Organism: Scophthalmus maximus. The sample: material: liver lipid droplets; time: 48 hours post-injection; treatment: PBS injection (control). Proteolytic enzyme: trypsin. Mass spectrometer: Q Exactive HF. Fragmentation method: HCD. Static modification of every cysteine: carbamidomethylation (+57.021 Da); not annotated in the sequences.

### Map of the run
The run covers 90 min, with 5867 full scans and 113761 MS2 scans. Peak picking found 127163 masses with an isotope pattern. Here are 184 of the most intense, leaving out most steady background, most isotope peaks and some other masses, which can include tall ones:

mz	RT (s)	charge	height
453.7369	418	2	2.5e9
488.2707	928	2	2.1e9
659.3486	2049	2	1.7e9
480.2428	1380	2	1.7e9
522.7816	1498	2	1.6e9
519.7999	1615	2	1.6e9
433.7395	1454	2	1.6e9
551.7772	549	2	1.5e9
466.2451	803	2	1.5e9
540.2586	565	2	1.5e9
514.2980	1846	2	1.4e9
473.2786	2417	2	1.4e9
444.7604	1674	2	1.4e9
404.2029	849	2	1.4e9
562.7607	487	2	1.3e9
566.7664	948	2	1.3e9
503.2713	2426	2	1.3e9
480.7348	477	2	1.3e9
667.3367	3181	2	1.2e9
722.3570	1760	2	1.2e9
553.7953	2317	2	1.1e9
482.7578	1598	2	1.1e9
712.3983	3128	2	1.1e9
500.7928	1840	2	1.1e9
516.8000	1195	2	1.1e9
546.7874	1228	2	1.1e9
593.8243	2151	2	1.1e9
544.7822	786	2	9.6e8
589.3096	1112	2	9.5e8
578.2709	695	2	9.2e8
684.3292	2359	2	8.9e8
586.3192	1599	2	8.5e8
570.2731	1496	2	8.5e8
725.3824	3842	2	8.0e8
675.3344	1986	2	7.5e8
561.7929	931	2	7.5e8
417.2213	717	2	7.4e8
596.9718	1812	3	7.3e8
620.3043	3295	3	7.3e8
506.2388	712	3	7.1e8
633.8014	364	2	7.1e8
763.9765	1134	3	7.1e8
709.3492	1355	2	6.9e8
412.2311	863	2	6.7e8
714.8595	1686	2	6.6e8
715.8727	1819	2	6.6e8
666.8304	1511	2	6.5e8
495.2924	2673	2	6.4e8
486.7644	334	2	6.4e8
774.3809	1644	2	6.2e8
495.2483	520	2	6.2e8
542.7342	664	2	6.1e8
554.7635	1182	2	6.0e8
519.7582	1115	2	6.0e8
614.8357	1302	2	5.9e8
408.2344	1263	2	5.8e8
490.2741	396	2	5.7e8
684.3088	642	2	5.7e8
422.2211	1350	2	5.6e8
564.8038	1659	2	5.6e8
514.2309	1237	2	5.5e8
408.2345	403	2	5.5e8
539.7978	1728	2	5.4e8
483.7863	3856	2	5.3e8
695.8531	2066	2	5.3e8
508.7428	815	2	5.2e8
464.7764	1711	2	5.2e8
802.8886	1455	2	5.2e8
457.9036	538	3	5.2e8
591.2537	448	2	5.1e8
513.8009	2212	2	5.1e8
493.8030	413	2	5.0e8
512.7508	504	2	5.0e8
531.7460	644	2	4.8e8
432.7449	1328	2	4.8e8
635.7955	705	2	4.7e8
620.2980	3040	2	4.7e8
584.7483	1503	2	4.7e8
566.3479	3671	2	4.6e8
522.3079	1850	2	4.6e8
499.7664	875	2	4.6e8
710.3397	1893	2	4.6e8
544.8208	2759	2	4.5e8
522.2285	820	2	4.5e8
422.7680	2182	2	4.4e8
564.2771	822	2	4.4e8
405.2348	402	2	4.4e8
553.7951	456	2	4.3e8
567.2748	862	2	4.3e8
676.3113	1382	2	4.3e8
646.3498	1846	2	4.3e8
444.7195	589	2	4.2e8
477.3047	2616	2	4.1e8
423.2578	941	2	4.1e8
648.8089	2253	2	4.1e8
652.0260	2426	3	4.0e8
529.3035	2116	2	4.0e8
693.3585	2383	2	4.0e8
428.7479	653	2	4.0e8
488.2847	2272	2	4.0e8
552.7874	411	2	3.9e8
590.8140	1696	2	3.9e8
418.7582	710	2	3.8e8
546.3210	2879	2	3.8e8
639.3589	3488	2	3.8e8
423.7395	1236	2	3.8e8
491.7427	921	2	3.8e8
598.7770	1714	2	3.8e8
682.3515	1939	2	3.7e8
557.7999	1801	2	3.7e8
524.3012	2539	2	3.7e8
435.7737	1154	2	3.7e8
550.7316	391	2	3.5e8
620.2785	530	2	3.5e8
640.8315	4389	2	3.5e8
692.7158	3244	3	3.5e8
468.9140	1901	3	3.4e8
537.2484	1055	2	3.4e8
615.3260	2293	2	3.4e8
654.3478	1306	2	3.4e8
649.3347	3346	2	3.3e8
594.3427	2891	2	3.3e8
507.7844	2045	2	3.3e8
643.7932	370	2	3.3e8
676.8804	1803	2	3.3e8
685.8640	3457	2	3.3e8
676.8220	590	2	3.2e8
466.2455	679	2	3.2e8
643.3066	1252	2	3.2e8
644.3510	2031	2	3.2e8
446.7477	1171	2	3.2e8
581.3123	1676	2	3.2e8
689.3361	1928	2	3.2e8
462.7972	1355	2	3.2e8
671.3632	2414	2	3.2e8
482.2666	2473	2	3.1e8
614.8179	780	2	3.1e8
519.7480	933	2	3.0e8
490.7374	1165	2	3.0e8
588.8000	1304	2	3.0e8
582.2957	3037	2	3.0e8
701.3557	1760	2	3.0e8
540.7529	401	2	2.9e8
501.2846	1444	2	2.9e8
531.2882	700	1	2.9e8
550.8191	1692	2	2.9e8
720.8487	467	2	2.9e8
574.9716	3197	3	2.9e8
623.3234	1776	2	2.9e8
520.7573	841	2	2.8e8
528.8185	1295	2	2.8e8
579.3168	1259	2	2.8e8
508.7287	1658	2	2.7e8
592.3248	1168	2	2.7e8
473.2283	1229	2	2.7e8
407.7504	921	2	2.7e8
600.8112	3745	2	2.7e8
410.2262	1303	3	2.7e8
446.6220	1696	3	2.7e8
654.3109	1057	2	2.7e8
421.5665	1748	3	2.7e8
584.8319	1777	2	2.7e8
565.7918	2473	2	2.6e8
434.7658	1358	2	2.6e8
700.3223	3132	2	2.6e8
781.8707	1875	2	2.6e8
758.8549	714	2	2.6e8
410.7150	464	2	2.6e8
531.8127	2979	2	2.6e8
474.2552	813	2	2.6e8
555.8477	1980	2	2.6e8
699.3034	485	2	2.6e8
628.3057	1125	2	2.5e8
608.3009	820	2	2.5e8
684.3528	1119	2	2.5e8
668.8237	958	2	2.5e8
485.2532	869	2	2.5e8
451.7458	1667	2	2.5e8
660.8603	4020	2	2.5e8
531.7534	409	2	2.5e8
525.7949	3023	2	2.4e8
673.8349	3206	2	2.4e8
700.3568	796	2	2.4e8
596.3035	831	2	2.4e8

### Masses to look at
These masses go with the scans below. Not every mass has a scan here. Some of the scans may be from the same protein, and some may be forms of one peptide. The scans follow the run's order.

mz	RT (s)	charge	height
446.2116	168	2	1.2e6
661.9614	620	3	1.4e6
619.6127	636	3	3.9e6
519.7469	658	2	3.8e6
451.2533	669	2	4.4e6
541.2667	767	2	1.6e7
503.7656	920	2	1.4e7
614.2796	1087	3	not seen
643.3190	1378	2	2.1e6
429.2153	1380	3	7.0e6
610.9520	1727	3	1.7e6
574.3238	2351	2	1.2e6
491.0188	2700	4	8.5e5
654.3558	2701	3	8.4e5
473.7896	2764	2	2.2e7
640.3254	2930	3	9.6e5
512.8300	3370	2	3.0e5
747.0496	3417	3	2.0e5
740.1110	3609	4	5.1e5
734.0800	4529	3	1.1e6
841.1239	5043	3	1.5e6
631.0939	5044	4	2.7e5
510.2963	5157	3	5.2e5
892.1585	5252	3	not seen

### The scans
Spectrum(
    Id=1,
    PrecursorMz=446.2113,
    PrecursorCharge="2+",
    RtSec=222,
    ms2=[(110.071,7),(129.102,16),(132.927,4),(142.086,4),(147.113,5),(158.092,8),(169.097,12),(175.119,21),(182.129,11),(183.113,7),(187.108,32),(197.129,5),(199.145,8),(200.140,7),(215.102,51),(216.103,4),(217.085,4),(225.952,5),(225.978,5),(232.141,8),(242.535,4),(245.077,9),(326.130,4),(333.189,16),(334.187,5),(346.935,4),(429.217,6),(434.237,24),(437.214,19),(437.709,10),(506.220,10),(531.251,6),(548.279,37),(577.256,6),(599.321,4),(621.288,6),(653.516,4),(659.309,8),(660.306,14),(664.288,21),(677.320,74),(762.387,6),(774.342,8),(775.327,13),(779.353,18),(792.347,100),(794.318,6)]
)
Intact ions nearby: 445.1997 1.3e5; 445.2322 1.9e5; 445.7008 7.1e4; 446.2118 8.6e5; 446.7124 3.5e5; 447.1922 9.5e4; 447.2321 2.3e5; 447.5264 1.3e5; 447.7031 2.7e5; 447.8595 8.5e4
Labelled peaks: y1-NH3 = 158.092, y1 = 175.119, a2 = 187.108, b2 = 215.102, b2 isotope = 216.103, y2 = 232.141, int(DE) = 245.077, b3-H2O = 326.130, y3 = 333.189, y4 = 434.237, y5-NH3 = 531.251, y5 = 548.279, y6-H2O = 659.309, y6 = 677.320, y7-H2O = 774.342, y7-NH3 = 775.327, y7 = 792.347
Candidate peptides:
1. VDENTTGR - 99%

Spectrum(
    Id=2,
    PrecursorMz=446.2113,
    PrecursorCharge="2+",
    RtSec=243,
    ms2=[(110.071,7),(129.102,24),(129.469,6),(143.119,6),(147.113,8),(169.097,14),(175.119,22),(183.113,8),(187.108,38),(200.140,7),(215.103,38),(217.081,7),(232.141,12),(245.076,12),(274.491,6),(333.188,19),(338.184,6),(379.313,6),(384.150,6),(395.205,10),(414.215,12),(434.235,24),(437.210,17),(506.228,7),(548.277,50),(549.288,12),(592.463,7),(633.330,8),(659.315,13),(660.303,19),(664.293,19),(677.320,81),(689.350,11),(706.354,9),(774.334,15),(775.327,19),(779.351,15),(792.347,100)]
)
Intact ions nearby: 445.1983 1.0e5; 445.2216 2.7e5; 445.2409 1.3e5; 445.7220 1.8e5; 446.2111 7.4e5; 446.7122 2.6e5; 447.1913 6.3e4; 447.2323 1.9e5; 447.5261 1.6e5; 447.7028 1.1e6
Same precursor as scan 1 and at about the same time. Recurring here: scan 1's b2, y1, y2, y3, y4, y5, y6 and y7.
Labelled peaks: y1 = 175.119, a2 = 187.108, b2 = 215.103, int(DE-CO) = 217.081, y2 = 232.141, int(DE) = 245.076, y3 = 333.188, y4 = 434.235, precursor-H2O++ = 437.210, y5 = 548.277, y6-H2O = 659.315, y6 = 677.320, y7-H2O = 774.334, y7-NH3 = 775.327, y7 = 792.347
Candidate peptides:
1. VDENTTGR - 99%

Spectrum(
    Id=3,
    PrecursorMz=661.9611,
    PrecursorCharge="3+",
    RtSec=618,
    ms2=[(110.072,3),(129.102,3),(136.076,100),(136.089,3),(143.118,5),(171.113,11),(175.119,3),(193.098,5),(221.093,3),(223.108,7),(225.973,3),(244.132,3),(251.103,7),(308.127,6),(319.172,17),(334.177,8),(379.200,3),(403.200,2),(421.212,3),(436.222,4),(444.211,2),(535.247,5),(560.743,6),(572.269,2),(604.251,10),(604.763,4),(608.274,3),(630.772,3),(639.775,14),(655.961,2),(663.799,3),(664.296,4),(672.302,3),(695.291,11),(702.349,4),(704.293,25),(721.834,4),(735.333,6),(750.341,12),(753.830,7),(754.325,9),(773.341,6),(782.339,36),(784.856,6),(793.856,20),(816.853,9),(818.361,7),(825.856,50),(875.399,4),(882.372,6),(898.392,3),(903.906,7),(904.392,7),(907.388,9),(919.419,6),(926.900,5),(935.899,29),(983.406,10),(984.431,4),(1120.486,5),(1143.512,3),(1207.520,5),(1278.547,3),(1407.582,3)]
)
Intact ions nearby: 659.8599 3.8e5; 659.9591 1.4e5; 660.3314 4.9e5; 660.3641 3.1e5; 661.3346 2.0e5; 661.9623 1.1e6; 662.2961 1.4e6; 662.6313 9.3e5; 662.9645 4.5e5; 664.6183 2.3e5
Labelled peaks: imm H = 110.072, imm Y = 136.076, a2 = 143.118, b2 = 171.113, y1 = 175.119, int(GY-CO) = 193.098, int(GY) = 221.093, int(YS-CO) = 223.108, int(SGV) = 244.132, int(YS) = 251.103, int(GYS) = 308.127, y3 = 319.172, b3 = 334.177, b4-H2O = 403.200, b4 = 421.212, y5 = 535.247, y10++ = 560.743, y11++ = 604.251, y12-H2O++ = 630.772, y12++ = 639.775, precursor-H2O+++ = 655.961, y6 = 664.296, y13-H2O++ = 695.291, y13++ = 704.293, y14-CH4SO++ = 721.834, y7 = 735.333, y15-CH4SO++ = 750.341, y14++ = 753.830, y14++ isotope = 754.325, y15-H2O++ = 773.341, y15++ = 782.339, y16-CH4SO++ = 793.856, y16-H2O++ = 816.853, y8-CH4SO = 818.361, y16++ = 825.856, y8 = 882.372, y17-H2O++ = 898.392, y17++ = 907.388, y9-CH4SO = 919.419, y18-H2O++ = 926.900, y18++ = 935.899, y9 = 983.406, y10 = 1120.486, y11 = 1207.520, y12 = 1278.547, y13 = 1407.582
Candidate peptides:
1. LGYSGVEASHTM[+15.9949]AETDSGR - 99%

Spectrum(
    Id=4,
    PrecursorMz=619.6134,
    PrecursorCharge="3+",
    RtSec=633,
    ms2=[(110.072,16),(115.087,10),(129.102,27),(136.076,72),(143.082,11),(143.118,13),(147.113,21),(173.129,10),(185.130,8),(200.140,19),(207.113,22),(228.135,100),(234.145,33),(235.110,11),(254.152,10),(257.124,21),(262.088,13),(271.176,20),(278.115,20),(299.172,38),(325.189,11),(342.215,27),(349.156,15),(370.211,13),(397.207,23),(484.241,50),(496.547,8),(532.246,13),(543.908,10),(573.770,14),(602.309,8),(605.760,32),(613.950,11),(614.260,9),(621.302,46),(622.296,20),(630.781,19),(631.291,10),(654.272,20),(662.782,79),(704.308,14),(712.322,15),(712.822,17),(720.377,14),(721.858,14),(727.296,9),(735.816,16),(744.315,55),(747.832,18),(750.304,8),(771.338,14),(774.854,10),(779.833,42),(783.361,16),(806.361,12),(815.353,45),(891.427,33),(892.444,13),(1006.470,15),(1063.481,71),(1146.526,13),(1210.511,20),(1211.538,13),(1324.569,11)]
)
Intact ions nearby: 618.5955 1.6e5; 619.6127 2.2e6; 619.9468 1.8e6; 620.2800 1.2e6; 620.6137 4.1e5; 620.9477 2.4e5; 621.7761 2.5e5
Labelled peaks: imm H = 110.072, int(AA-CO) = 115.087, y1-H2O = 129.102, imm Y = 136.076, int(AA) = 143.082, y1 = 147.113, int(IA) = 185.130, a3 = 200.140, int(AY-CO) = 207.113, b3 = 228.135, y2 = 234.145, int(AY) = 235.110, int(NM[+15.9949]) = 262.088, a4 = 271.176, int(YN) = 278.115, b4 = 299.172, a5 = 342.215, b5 = 370.211, y3 = 397.207, y4 = 484.241, y10++ = 532.246, y15+++ = 543.908, y11++ = 605.760, y5 = 621.302, y12-CH4SO++ = 630.781, y12-NH3++ = 654.272, y12++ = 662.782, y6 = 720.377, y13-NH3++ = 735.816, y13++ = 744.315, y14-CH4SO++ = 747.832, y14++ = 779.833, y15-H2O++ = 806.361, y15++ = 815.353, y8 = 891.427, y9 = 1006.470, y10 = 1063.481, y11-CH4SO = 1146.526, y11 = 1210.511, y12 = 1324.569
Candidate peptides:
1. GGIAAYNM[+15.9949]GDGNVHSYSK - 99%

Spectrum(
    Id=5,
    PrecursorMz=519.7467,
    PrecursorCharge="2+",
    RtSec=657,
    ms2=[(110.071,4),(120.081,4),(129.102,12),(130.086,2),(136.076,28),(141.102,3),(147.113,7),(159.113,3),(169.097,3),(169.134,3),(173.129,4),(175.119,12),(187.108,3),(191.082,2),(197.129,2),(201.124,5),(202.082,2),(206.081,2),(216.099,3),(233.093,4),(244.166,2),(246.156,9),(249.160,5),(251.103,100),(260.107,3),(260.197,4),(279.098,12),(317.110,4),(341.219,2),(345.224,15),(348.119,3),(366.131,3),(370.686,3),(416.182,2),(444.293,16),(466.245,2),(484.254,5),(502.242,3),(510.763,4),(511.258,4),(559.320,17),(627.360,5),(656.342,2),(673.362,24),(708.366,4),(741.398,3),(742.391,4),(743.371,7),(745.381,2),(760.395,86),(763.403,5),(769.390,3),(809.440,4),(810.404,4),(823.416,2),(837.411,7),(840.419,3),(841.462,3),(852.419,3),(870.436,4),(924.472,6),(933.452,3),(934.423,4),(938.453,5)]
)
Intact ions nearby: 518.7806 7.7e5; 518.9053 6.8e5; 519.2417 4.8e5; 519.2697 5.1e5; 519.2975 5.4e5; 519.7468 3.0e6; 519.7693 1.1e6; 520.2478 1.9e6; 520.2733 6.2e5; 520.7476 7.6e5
Labelled peaks: imm Y = 136.076, y1 = 175.119, int(SN) = 202.082, y2 = 246.156, a2 = 251.103, b2 = 279.098, int(SND) = 317.110, y3 = 345.224, b3-H2O = 348.119, b3 = 366.131, y4 = 444.293, y5 = 559.320, y6-NH3 = 656.342, y6 = 673.362, y7-H2O = 742.391, y7-NH3 = 743.371, y7 = 760.395
Candidate peptides:
1. DYSNDVVAR - 99%

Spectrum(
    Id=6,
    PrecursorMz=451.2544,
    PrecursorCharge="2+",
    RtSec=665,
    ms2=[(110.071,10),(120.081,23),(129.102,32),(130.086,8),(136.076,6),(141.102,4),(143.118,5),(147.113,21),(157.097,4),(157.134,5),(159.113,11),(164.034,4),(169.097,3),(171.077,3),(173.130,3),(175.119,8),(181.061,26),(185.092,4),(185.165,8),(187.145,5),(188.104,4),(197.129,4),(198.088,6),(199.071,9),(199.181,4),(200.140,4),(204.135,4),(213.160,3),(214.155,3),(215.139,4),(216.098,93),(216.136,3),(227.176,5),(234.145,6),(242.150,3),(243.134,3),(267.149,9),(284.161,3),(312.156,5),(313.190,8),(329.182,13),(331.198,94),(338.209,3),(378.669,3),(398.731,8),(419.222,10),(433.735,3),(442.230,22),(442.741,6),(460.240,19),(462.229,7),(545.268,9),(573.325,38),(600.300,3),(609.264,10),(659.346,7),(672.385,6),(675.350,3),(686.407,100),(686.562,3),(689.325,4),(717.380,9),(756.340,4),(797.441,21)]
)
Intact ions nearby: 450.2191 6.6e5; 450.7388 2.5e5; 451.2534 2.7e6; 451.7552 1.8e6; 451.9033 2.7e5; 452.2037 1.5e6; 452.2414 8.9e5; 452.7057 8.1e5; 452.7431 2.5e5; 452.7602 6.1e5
Labelled peaks: y1-H2O = 129.102, y1-NH3 = 130.086, y1 = 147.113, int(PS-CO) = 157.097, int(PS) = 185.092, a2 = 188.104, b2-H2O = 198.088, b2-NH3 = 199.071, int(LL-CO) = 199.181, int(QL-CO) = 214.155, int(LE-CO) = 215.139, b2 = 216.098, y2-H2O = 216.136, int(LL) = 227.176, y2 = 234.145, int(QL) = 242.150, int(LE) = 243.134, b3-NH3 = 312.156, y3-H2O = 313.190, b3 = 329.182, y3 = 331.198, y7-H2O++ = 398.731, y4-H2O = 442.230, precursor-NH3++ = 442.741, y4 = 460.240, y5 = 573.325, y6 = 686.407, y7-NH3 = 797.441
Candidate peptides:
1. SQLLEPSK - 99%

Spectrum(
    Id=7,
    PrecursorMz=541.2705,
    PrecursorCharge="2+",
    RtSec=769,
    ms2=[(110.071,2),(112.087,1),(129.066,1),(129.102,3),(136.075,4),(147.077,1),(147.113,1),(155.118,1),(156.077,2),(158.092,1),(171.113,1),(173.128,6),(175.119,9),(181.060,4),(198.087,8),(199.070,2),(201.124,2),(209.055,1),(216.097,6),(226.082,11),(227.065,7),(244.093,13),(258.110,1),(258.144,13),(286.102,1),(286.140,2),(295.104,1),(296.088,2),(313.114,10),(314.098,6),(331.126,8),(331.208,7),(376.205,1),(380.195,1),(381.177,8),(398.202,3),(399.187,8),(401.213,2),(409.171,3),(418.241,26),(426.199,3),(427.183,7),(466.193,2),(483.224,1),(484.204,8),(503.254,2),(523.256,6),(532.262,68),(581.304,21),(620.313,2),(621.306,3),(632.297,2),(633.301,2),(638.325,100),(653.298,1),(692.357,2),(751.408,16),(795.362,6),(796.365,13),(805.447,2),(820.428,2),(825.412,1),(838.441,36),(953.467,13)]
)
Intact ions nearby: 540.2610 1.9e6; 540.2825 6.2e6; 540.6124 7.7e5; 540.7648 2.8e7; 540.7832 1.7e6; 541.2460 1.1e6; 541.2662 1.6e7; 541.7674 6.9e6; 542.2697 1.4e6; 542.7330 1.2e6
Labelled peaks: imm R-NH3 = 112.087, imm Y = 136.075, y1-NH3 = 158.092, int(LG) = 171.113, int(SL-CO) = 173.128, y1 = 175.119, int(SL) = 201.124, a2 = 216.097, b2-H2O = 226.082, b2-NH3 = 227.065, b2 = 244.093, int(SLG) = 258.144, b3-H2O = 313.114, b3-NH3 = 314.098, b3 = 331.126, y3 = 331.208, y7++ = 376.205, y4-NH3 = 401.213, y4 = 418.241, b4-H2O = 426.199, b4-NH3 = 427.183, b5-H2O = 483.224, b5-NH3 = 484.204, precursor-H2O++ = 532.262, y5 = 581.304, y6-H2O = 620.313, y6 = 638.325, y7 = 751.408, y8-H2O = 820.428, y8 = 838.441, y9 = 953.467
Candidate peptides:
1. QDSLGYSGVR - 90%

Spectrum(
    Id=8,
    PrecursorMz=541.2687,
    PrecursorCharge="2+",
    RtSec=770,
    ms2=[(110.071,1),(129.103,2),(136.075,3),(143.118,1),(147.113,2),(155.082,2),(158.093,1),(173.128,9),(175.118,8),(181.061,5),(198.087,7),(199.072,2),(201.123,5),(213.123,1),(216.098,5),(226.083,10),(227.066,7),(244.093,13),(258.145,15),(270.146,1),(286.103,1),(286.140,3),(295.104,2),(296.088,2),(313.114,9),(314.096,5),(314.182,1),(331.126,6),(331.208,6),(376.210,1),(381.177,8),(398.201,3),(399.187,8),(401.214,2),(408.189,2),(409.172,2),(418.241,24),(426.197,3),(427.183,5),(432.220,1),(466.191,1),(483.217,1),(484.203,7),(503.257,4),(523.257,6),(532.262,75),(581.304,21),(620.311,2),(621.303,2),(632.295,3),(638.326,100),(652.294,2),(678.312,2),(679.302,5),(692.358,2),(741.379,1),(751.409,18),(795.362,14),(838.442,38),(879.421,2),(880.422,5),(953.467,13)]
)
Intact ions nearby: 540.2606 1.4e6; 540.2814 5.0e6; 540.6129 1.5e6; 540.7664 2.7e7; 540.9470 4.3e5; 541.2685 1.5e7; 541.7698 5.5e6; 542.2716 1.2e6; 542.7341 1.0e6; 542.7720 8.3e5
Same precursor as scan 7 and at about the same time. Recurring here: scan 7's y3, y4, y5, y6, y7, y7++, y8 and y9.
Labelled peaks: imm Y = 136.075, y1-NH3 = 158.093, int(SL-CO) = 173.128, y1 = 175.118, int(SL) = 201.123, a2 = 216.098, b2-H2O = 226.083, b2-NH3 = 227.066, b2 = 244.093, int(SLG) = 258.145, b3-H2O = 313.114, b3-NH3 = 314.096, y3-NH3 = 314.182, b3 = 331.126, y3 = 331.208, y7++ = 376.210, y4-NH3 = 401.214, y4 = 418.241, b4-H2O = 426.197, b4-NH3 = 427.183, b5-H2O = 483.217, b5-NH3 = 484.203, precursor-H2O++ = 532.262, y5 = 581.304, y6-H2O = 620.311, y6-NH3 = 621.303, y6 = 638.326, y7 = 751.409, y8 = 838.442, y9 = 953.467
Candidate peptides:
1. QDSLGYSGVR - 99%

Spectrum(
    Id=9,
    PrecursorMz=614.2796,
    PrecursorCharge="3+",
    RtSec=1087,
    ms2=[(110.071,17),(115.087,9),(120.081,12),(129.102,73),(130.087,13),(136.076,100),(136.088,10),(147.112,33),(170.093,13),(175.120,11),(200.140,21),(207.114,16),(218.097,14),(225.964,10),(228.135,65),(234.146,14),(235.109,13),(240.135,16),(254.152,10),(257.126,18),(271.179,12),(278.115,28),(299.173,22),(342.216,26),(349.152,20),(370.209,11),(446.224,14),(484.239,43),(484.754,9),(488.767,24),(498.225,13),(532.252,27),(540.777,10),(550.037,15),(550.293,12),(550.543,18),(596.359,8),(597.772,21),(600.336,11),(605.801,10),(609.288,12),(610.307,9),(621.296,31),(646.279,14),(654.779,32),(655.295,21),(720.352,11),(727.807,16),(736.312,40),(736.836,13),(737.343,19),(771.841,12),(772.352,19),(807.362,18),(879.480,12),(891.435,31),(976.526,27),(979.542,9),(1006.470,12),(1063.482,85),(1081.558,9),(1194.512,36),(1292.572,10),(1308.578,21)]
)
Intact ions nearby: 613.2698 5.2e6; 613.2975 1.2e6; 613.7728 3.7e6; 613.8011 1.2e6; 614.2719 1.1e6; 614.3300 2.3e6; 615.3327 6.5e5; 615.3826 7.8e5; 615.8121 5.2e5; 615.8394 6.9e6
Compared with scan 4, this peptide measures about 16.00 Da lighter. Recurring here: scan 4's y1, y2, y4, y5, y8, y9, y10 and y10++. Shifted by that mass, divided by the ion's charge: that scan's y11 to 1194.512, y11++ to 597.772, y12 to 1308.578, y12++ to 654.779, y13++ to 736.312.
Labelled peaks: imm H = 110.071, y1-H2O = 129.102, y1-NH3 = 130.087, imm Y = 136.076, y1 = 147.112, a3 = 200.140, int(AY-CO) = 207.114, b3 = 228.135, y2 = 234.146, int(AY) = 235.109, a4 = 271.179, int(YN) = 278.115, b4 = 299.173, a5 = 342.216, int(AYN) = 349.152, b5 = 370.209, y8++ = 446.224, y4 = 484.239, y10++ = 532.252, y11++ = 597.772, y5 = 621.296, y12-NH3++ = 646.279, y12++ = 654.779, y13-NH3++ = 727.807, y13++ = 736.312, y14++ = 771.841, y15++ = 807.362, y8 = 891.435, y9 = 1006.470, y10 = 1063.482, y11 = 1194.512, y12 = 1308.578
Candidate peptides:
1. GGIAAYNMGDGNVHSYSK - 99%

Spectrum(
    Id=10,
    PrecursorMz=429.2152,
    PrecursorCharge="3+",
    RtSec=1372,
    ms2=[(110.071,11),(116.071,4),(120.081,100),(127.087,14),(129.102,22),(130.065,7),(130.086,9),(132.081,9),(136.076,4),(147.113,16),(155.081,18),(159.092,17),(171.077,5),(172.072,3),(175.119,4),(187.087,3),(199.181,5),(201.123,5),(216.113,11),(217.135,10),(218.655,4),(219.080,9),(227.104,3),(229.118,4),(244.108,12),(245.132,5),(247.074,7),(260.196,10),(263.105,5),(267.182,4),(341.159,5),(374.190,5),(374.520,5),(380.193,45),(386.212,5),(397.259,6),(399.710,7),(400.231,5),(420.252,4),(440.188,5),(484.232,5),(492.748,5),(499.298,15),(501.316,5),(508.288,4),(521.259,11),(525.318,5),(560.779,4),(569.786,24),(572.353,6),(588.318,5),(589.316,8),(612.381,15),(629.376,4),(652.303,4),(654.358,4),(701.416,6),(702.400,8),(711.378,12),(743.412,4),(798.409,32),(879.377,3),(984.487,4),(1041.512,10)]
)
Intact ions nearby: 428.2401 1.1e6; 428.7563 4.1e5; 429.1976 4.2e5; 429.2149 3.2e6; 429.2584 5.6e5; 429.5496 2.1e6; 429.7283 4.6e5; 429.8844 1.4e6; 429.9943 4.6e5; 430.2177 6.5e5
Labelled peaks: imm H = 110.071, imm F = 120.081, int(PG-CO) = 127.087, y1-H2O = 129.102, y1-NH3 = 130.086, y1 = 147.113, int(PG) = 155.081, imm W = 159.092, int(GW-CO) = 216.113, a2 = 217.135, int(GW) = 244.108, b2 = 245.132, y2 = 260.196, int(PGW) = 341.159, y10+++ = 380.193, y3 = 397.259, y7++ = 399.710, y8-NH3++ = 484.232, y8++ = 492.748, y4-NH3 = 508.288, y9++ = 521.259, y4 = 525.318, y10-H2O++ = 560.779, y10++ = 569.786, y5 = 654.358, y6 = 711.378, y7 = 798.409, y8 = 984.487, y9 = 1041.512
Candidate peptides:
1. FPGWSGEQHLK - 99%

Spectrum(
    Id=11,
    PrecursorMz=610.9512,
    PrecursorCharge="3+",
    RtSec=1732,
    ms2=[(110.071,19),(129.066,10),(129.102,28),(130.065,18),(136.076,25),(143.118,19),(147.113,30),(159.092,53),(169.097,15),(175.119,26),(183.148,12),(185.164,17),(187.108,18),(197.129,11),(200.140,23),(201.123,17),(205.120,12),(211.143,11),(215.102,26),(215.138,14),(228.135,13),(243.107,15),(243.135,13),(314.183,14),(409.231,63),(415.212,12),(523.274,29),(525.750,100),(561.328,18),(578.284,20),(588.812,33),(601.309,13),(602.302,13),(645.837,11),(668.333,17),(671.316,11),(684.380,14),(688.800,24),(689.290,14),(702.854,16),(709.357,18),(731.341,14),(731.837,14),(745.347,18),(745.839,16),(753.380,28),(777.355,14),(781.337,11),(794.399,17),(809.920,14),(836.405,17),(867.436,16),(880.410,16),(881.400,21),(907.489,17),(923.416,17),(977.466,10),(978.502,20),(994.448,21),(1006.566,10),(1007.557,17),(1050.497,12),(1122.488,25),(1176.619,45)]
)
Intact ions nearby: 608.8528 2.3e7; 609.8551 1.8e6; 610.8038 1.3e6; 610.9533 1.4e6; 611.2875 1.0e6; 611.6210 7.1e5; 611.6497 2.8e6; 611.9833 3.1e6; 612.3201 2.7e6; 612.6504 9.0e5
Labelled peaks: imm H = 110.071, b2 = 129.066, imm W = 159.092, y1 = 175.119, y3++ = 205.120, b3 = 243.107, y3 = 409.231, y4 = 523.274, y11++ = 688.800, y5 = 709.357, y12++ = 745.347, y15++ = 880.410, y7 = 881.400, b11 = 1122.488
Candidate peptides:
1. AGNVLHDGWGDWNPHR - 99%
Likely co-fragmented peptide: VDLTNNPTAIEHIHMK, 3+, precursor 611.65. Ions: y1 = 147.113, b2 = 215.102, y3 = 415.212, y6 = 794.399, y7 = 907.489, y10 = 1176.619

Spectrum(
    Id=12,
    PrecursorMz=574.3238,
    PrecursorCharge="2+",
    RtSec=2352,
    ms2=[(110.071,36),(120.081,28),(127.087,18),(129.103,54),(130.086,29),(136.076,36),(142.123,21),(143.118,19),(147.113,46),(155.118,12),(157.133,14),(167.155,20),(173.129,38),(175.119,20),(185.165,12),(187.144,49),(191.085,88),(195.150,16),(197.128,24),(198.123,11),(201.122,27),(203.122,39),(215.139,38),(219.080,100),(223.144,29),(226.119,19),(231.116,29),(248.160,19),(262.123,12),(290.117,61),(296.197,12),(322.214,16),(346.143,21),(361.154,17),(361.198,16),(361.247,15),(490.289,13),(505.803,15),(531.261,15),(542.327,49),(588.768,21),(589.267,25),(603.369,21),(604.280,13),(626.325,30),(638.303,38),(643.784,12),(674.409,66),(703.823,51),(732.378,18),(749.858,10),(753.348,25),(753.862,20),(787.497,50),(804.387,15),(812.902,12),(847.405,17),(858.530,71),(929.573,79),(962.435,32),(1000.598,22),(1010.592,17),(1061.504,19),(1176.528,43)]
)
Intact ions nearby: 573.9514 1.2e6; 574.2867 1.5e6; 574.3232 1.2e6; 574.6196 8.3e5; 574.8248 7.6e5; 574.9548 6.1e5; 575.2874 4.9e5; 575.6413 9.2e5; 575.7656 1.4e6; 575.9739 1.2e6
Labelled peaks: y1-H2O = 129.103, y1-NH3 = 130.086, y1 = 147.113, a2 = 191.085, b2 = 219.080, b3-CH4SO = 226.119, y2 = 248.160, a3 = 262.123, b3 = 290.117, b4 = 361.154, y3 = 361.247, y4 = 490.289, precursor-CH4SO++ = 542.327, y5 = 603.369, y6 = 674.409, y7 = 787.497, y8 = 858.530, y9 = 929.573, y10 = 1000.598
Candidate peptides:
1. M[+15.9949]AAAIALELTK - 99%
Likely co-fragmented peptide: LTVMVDVDDKNEWR, 3+, precursor 573.95. Ions: y1 = 175.119, b2 = 215.139, y2 = 361.198, y4 = 604.280, y5 = 732.378, y6 = 847.405, y7 = 962.435, y8 = 1061.504, y9 = 1176.528

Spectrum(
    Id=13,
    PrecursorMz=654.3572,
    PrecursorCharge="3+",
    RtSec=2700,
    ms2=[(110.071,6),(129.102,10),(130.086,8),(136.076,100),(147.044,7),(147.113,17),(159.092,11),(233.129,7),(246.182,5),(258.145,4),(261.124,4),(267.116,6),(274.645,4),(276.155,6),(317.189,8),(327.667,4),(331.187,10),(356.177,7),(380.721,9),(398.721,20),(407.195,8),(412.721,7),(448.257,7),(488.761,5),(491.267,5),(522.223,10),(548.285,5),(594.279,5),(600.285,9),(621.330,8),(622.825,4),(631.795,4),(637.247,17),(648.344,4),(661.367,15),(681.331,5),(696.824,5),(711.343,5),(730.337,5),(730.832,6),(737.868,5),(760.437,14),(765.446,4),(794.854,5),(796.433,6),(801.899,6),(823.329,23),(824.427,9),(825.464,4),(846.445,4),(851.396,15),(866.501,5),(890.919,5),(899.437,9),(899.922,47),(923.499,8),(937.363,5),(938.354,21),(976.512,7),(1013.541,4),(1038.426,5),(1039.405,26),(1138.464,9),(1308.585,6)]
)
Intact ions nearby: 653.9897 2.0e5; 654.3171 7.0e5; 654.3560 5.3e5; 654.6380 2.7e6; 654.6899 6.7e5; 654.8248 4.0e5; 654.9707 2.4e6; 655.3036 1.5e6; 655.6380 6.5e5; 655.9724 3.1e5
Labelled peaks: imm H = 110.071, a2 = 129.102, y1-NH3 = 130.086, y1 = 147.113, y2 = 246.182, y16+++ = 621.330, b11++ = 631.795, precursor-H2O+++ = 648.344, b12++ = 681.331, b13++ = 737.868, b14++ = 801.899, y14++ = 846.445
Candidate peptides:
1. VGLTHIMEHEDVIQIVK - 90%

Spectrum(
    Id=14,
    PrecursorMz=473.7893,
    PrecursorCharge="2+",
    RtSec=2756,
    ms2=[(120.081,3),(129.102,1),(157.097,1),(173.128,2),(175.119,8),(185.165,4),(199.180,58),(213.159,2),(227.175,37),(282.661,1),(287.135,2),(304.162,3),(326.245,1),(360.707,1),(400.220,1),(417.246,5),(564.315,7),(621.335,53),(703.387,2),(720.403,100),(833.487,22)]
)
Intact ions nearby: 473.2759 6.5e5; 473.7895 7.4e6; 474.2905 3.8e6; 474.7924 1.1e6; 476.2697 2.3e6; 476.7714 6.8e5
Labelled peaks: imm F = 120.081, int(VG-CO) = 129.102, int(VG) = 157.097, y1 = 175.119, int(LV-CO) = 185.165, a2 = 199.180, int(LV) = 213.159, b2 = 227.175, y4++ = 282.661, y2-NH3 = 287.135, y2 = 304.162, b3 = 326.245, y6++ = 360.707, y3-NH3 = 400.220, y3 = 417.246, y4 = 564.315, y5 = 621.335, y6 = 720.403, y7 = 833.487
Candidate peptides:
1. ILVGFIER - 99%

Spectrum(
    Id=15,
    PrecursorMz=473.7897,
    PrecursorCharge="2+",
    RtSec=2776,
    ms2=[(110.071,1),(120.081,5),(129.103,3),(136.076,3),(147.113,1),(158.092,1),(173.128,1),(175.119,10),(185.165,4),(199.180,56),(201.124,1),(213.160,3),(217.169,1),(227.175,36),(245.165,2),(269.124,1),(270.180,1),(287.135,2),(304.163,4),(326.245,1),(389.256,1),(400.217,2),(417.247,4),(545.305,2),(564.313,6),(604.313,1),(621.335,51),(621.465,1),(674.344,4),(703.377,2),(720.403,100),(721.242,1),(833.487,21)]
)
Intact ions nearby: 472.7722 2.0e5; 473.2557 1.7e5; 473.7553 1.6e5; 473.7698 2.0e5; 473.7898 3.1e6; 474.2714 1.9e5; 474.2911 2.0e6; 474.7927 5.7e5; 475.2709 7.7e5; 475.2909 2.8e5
Same precursor as scan 14 and at about the same time. Recurring here: scan 14's b3, y1, y2, y3, y4, y5, y6 and y7.
Labelled peaks: imm F = 120.081, y1-NH3 = 158.092, y1 = 175.119, int(LV-CO) = 185.165, a2 = 199.180, int(LV) = 213.160, b2 = 227.175, int(LVG) = 270.180, y2-NH3 = 287.135, y2 = 304.163, b3 = 326.245, y3-NH3 = 400.217, y3 = 417.247, y4 = 564.313, y5-NH3 = 604.313, y5 = 621.335, y6-NH3 = 703.377, y6 = 720.403, y7 = 833.487
Candidate peptides:
1. ILVGFIER - 99%

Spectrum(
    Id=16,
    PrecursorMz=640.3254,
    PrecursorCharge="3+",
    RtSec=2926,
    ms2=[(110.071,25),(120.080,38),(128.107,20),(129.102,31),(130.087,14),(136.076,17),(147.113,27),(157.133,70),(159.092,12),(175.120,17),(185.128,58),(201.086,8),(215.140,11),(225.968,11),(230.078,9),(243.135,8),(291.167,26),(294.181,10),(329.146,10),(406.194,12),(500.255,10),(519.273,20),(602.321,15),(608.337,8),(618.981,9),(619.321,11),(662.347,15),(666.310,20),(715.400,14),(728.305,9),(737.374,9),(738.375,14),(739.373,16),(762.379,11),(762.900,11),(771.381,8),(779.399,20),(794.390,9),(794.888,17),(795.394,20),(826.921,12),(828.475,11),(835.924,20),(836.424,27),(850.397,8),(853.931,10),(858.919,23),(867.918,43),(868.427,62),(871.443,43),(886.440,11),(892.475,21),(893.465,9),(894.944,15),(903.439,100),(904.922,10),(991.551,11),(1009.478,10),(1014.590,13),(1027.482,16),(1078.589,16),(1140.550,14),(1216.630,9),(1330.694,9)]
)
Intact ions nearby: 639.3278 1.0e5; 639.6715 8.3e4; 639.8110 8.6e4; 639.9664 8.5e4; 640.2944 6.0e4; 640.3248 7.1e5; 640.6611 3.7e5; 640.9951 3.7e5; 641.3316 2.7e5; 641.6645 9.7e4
Labelled peaks: imm H = 110.071, imm F = 120.080, y1-H2O = 129.102, y1-NH3 = 130.087, y1 = 147.113, a2 = 157.133, b2 = 185.128, int(AE) = 201.086, y3 = 291.167, int(AEQ) = 329.146, y4 = 406.194, y5 = 519.273, y6 = 666.310, y7-CH4SO = 715.400, y13++ = 739.373, y7-NH3 = 762.379, y7 = 779.399, y14-H2O++ = 794.390, y14-NH3++ = 794.888, y14-NH3++ isotope = 795.394, y15-CH4SO++ = 835.924, y15-CH4SO++ isotope = 836.424, y15-H2O++ = 858.919, y15++ = 867.918, y15++ isotope = 868.427, y16-CH4SO++ = 871.443, y8 = 892.475, y16-NH3++ = 894.944, y16++ = 903.439, y9 = 991.551, b9-H2O = 1009.478, b9 = 1027.482, y10 = 1078.589, b10 = 1140.550, y12 = 1330.694
Candidate peptides:
1. IAEQFDHSVLLM[+15.9949]LDGSK - 99%

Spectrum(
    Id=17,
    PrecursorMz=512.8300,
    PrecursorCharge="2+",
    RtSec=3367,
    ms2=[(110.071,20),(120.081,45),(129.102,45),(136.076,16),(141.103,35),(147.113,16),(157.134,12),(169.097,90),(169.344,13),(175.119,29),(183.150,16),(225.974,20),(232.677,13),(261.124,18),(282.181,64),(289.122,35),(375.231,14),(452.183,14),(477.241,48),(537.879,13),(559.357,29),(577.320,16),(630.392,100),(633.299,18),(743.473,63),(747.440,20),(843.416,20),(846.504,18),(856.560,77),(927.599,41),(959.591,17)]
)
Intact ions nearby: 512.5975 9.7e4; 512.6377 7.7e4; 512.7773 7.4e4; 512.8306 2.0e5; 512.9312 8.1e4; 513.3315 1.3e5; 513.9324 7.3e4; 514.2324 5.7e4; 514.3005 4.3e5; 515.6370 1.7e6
Labelled peaks: a2 = 141.103, b2 = 169.097, y1 = 175.119, b3 = 282.181, y3 = 375.231, y5 = 559.357, y6 = 630.392, y7 = 743.473, y8 = 856.560, y9 = 927.599
Candidate peptides:
1. PALIAAIISR - 99%

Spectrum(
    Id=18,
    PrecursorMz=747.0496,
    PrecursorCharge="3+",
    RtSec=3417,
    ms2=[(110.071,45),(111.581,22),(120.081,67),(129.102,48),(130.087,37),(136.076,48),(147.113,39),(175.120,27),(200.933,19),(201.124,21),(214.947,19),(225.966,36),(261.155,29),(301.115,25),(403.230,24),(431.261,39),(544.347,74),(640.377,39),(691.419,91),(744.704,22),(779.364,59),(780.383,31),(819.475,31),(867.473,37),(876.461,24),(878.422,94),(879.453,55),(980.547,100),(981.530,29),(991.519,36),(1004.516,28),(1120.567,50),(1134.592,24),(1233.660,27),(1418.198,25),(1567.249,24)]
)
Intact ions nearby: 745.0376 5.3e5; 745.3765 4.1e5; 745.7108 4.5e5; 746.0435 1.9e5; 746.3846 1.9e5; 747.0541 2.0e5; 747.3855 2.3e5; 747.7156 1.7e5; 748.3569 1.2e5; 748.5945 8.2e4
Labelled peaks: no assignments
Candidate peptides: unknown

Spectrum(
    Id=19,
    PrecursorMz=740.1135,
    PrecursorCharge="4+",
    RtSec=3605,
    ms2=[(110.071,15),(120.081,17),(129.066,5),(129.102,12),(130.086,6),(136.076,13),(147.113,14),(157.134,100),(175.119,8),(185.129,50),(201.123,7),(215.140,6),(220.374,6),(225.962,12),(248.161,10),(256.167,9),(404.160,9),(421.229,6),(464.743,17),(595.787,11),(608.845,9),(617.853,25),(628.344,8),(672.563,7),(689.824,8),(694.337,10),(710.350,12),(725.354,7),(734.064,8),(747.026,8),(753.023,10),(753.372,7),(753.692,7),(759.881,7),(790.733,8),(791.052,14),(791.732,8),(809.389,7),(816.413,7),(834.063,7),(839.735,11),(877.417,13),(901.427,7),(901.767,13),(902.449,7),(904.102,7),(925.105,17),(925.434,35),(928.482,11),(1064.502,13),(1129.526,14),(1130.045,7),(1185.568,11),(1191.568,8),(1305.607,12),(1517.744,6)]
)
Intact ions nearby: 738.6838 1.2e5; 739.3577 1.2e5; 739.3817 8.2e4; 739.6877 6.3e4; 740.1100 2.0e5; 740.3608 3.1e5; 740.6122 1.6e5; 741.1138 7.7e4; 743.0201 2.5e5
Labelled peaks: imm H = 110.071, imm F = 120.081, int(AG) = 129.066, y1-H2O = 129.102, y1-NH3 = 130.086, y1 = 147.113, a2 = 157.134, b2 = 185.129, int(TL) = 215.140, y2 = 248.161, b3 = 256.167, int(AGQM[+15.9949]) = 404.160, y7++ = 421.229, y8++ = 464.743, y10++ = 595.787, y20+++ = 753.023, y21+++ = 790.733, y22+++ = 839.735, y24+++ = 901.427, y24+++ isotope = 901.767, b25+++ = 904.102, y25+++ = 925.105, y25+++ isotope = 925.434, y8 = 928.482, y19++ = 1064.502, y21++ = 1185.568, y11 = 1305.607, y13 = 1517.744
Candidate peptides:
1. AIAGQM[+15.9949]LESGDHTLLVDFDSHLDDITK - 99%

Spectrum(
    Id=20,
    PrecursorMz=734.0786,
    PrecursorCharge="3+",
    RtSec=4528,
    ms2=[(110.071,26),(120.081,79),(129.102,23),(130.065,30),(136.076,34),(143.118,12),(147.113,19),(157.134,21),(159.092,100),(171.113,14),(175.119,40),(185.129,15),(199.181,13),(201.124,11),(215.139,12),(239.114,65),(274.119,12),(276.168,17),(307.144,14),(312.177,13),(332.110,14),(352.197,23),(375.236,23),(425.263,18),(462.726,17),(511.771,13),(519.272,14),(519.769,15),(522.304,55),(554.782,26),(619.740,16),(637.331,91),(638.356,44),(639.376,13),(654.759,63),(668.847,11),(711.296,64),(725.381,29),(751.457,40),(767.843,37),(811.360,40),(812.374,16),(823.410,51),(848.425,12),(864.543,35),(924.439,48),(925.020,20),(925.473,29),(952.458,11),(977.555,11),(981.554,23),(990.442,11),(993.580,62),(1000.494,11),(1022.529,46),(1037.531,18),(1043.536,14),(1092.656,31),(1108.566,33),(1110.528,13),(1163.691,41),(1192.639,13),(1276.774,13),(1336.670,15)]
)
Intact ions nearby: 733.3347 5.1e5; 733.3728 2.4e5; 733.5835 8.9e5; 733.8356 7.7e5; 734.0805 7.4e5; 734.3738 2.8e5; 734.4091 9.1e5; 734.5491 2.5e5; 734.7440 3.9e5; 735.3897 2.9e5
Labelled peaks: imm H = 110.071, y1 = 175.119, b2 = 239.114, y2 = 312.177, int(SED) = 332.110, b3 = 352.197, y3 = 425.263, b8++ = 462.726, b9++ = 519.272, b10++ = 554.782, b12++ = 668.847, b13++ = 725.381, y6 = 751.457, b7 = 811.360, y7 = 864.543, b8 = 924.439, y16++ = 925.020, y17++ = 981.554, y8 = 993.580, b9 = 1037.531, y9 = 1092.656, b10 = 1108.566, y10 = 1163.691, y11 = 1276.774, b12 = 1336.670
Candidate peptides:
1. THISEDQLLAVELLNVLHR - 90%

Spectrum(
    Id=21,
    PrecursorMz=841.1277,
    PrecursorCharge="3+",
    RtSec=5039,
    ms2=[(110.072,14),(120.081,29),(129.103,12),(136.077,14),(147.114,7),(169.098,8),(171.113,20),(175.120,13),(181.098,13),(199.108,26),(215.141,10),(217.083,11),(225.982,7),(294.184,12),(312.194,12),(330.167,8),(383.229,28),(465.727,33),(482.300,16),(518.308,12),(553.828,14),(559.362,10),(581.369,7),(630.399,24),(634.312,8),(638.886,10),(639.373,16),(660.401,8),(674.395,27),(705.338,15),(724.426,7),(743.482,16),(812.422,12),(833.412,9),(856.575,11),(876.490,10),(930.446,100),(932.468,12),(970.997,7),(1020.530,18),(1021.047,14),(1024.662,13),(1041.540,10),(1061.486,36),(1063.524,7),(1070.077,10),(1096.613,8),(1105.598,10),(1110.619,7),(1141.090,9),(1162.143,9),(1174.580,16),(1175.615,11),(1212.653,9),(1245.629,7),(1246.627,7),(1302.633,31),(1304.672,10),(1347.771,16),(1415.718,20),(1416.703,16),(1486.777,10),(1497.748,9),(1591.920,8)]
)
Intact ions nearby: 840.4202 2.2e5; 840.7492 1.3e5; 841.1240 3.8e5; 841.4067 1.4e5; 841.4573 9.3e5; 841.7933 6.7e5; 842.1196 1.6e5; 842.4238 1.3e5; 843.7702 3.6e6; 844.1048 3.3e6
Compared with scan 17, the neutral mass is about 1496.72 Da heavier. Shared peaks include scan 17's y1, y5, y6, y7 and y8.
Labelled peaks: imm F = 120.081, imm Y = 136.077, y1 = 175.120, b2 = 217.083, b3 = 330.167, y5 = 559.362, y6 = 630.399, y7 = 743.482, b15++ = 833.412, y8 = 856.575, y10 = 1024.662, y20++ = 1096.613
Candidate peptides:
1. SEIYSVADKFEIDPALIAAIISR - 90%

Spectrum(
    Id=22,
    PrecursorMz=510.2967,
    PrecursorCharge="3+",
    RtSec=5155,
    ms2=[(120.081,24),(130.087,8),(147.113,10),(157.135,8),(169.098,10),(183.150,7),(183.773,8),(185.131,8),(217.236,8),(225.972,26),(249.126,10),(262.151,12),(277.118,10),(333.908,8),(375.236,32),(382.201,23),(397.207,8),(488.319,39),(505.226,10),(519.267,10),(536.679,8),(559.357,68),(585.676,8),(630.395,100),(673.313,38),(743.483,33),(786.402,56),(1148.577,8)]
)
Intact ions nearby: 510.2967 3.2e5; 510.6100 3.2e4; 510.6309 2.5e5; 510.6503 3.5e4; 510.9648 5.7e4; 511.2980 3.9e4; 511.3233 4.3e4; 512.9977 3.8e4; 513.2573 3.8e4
Against scan 17, the neutral mass is about 504.22 Da heavier. The peaks in common include scan 17's y3, y5, y6 and y7. Moved by the same mass: that scan's b2 to 673.313 (b6 here), b3 to 786.402 (b7 here).
Labelled peaks: imm F = 120.081, int(PA) = 169.098, a2 = 249.126, y2 = 262.151, b2 = 277.118, y3 = 375.236, int(IDPA) = 397.207, y4 = 488.319, b4 = 505.226, y5 = 559.357, y6 = 630.395, b6 = 673.313, y7 = 743.483, b7 = 786.402
Candidate peptides:
1. FEIDPALIAAIISR - 99%

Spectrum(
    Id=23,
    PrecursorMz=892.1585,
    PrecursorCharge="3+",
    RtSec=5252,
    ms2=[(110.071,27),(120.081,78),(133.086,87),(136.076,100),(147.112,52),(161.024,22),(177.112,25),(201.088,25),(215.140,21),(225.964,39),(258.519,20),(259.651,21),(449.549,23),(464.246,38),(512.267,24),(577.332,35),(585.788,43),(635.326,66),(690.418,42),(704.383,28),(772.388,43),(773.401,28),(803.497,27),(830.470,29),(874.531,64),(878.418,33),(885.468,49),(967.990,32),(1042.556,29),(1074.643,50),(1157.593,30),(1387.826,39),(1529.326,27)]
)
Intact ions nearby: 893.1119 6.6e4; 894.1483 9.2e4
Labelled peaks: no assignments
Candidate peptides: unidentified

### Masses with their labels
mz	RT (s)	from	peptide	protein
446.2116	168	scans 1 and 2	VDENTTGR	Lysozyme g (A0A8D3B2H8)
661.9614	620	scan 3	LGYSGVEASHTM[+15.9949]AETDSGR	a variant or close relative of Lysozyme g (A0A8D3B2H8)
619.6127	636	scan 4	GGIAAYNM[+15.9949]GDGNVHSYSK	Lysozyme g (A0A8D3B2H8)
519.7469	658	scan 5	DYSNDVVAR	Lysozyme g (A0A8D3B2H8)
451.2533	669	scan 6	SQLLEPSK	Developmentally-regulated GTP-binding protein 2 (A0A6A4SJZ2)
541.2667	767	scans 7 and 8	QDSLGYSGVR	Lysozyme g (A0A8D3B2H8)
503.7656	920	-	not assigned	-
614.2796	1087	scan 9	GGIAAYNMGDGNVHSYSK	Lysozyme g (A0A8D3B2H8)
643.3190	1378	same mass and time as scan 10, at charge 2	FPGWSGEQHLK	a variant or close relative of Lysozyme g (A0A8D3B2H8)
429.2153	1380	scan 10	FPGWSGEQHLK	a variant or close relative of Lysozyme g (A0A8D3B2H8)
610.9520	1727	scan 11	AGNVLHDGWGDWNPHR	a variant or close relative of Lysozyme g (A0A8D3B2H8)
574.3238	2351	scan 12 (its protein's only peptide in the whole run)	M[+15.9949]AAAIALELTK	scpep1 (rests on one peptide)
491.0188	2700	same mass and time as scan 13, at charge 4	VGLTHIMEHEDVIQIVK	Developmentally-regulated GTP-binding protein 2 (A0A6A4SJZ2)
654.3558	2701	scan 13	VGLTHIMEHEDVIQIVK	Developmentally-regulated GTP-binding protein 2 (A0A6A4SJZ2)
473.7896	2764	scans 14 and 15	ILVGFIER	Lysozyme g (A0A8D3B2H8)
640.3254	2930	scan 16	IAEQFDHSVLLM[+15.9949]LDGSK	EMC9
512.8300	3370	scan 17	PALIAAIISR	Lysozyme g (A0A8D3B2H8)
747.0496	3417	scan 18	not assigned	-
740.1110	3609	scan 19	AIAGQM[+15.9949]LESGDHTLLVDFDSHLDDITK	EMC9
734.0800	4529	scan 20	THISEDQLLAVELLNVLHR	HEATR5B
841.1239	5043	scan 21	SEIYSVADKFEIDPALIAAIISR	Lysozyme g (A0A8D3B2H8)
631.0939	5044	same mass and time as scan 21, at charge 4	SEIYSVADKFEIDPALIAAIISR	Lysozyme g (A0A8D3B2H8)
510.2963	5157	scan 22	FEIDPALIAAIISR	Lysozyme g (A0A8D3B2H8)
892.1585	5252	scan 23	not assigned	-

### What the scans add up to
- Scans 1, 2, 3, 4, 5, 7, 8, 9, 10, 11, 14, 15, 17, 21 and 22: 11 peptides of Lysozyme g (LOC118311901, A0A8D3B2H8) or of its close relatives.
- Scans 6 and 13: 2 peptides of Developmentally-regulated GTP-binding protein 2 (F2P81_014778, A0A6A4SJZ2). These scans cover residues 75-82 and 383-399 of its 400 residues.
- Scans 16 and 19: 2 peptides of ER membrane protein complex subunit 9 (EMC9, A0A2U9D2K1). These scans cover residues 103-119 and 157-183 of its 205 residues.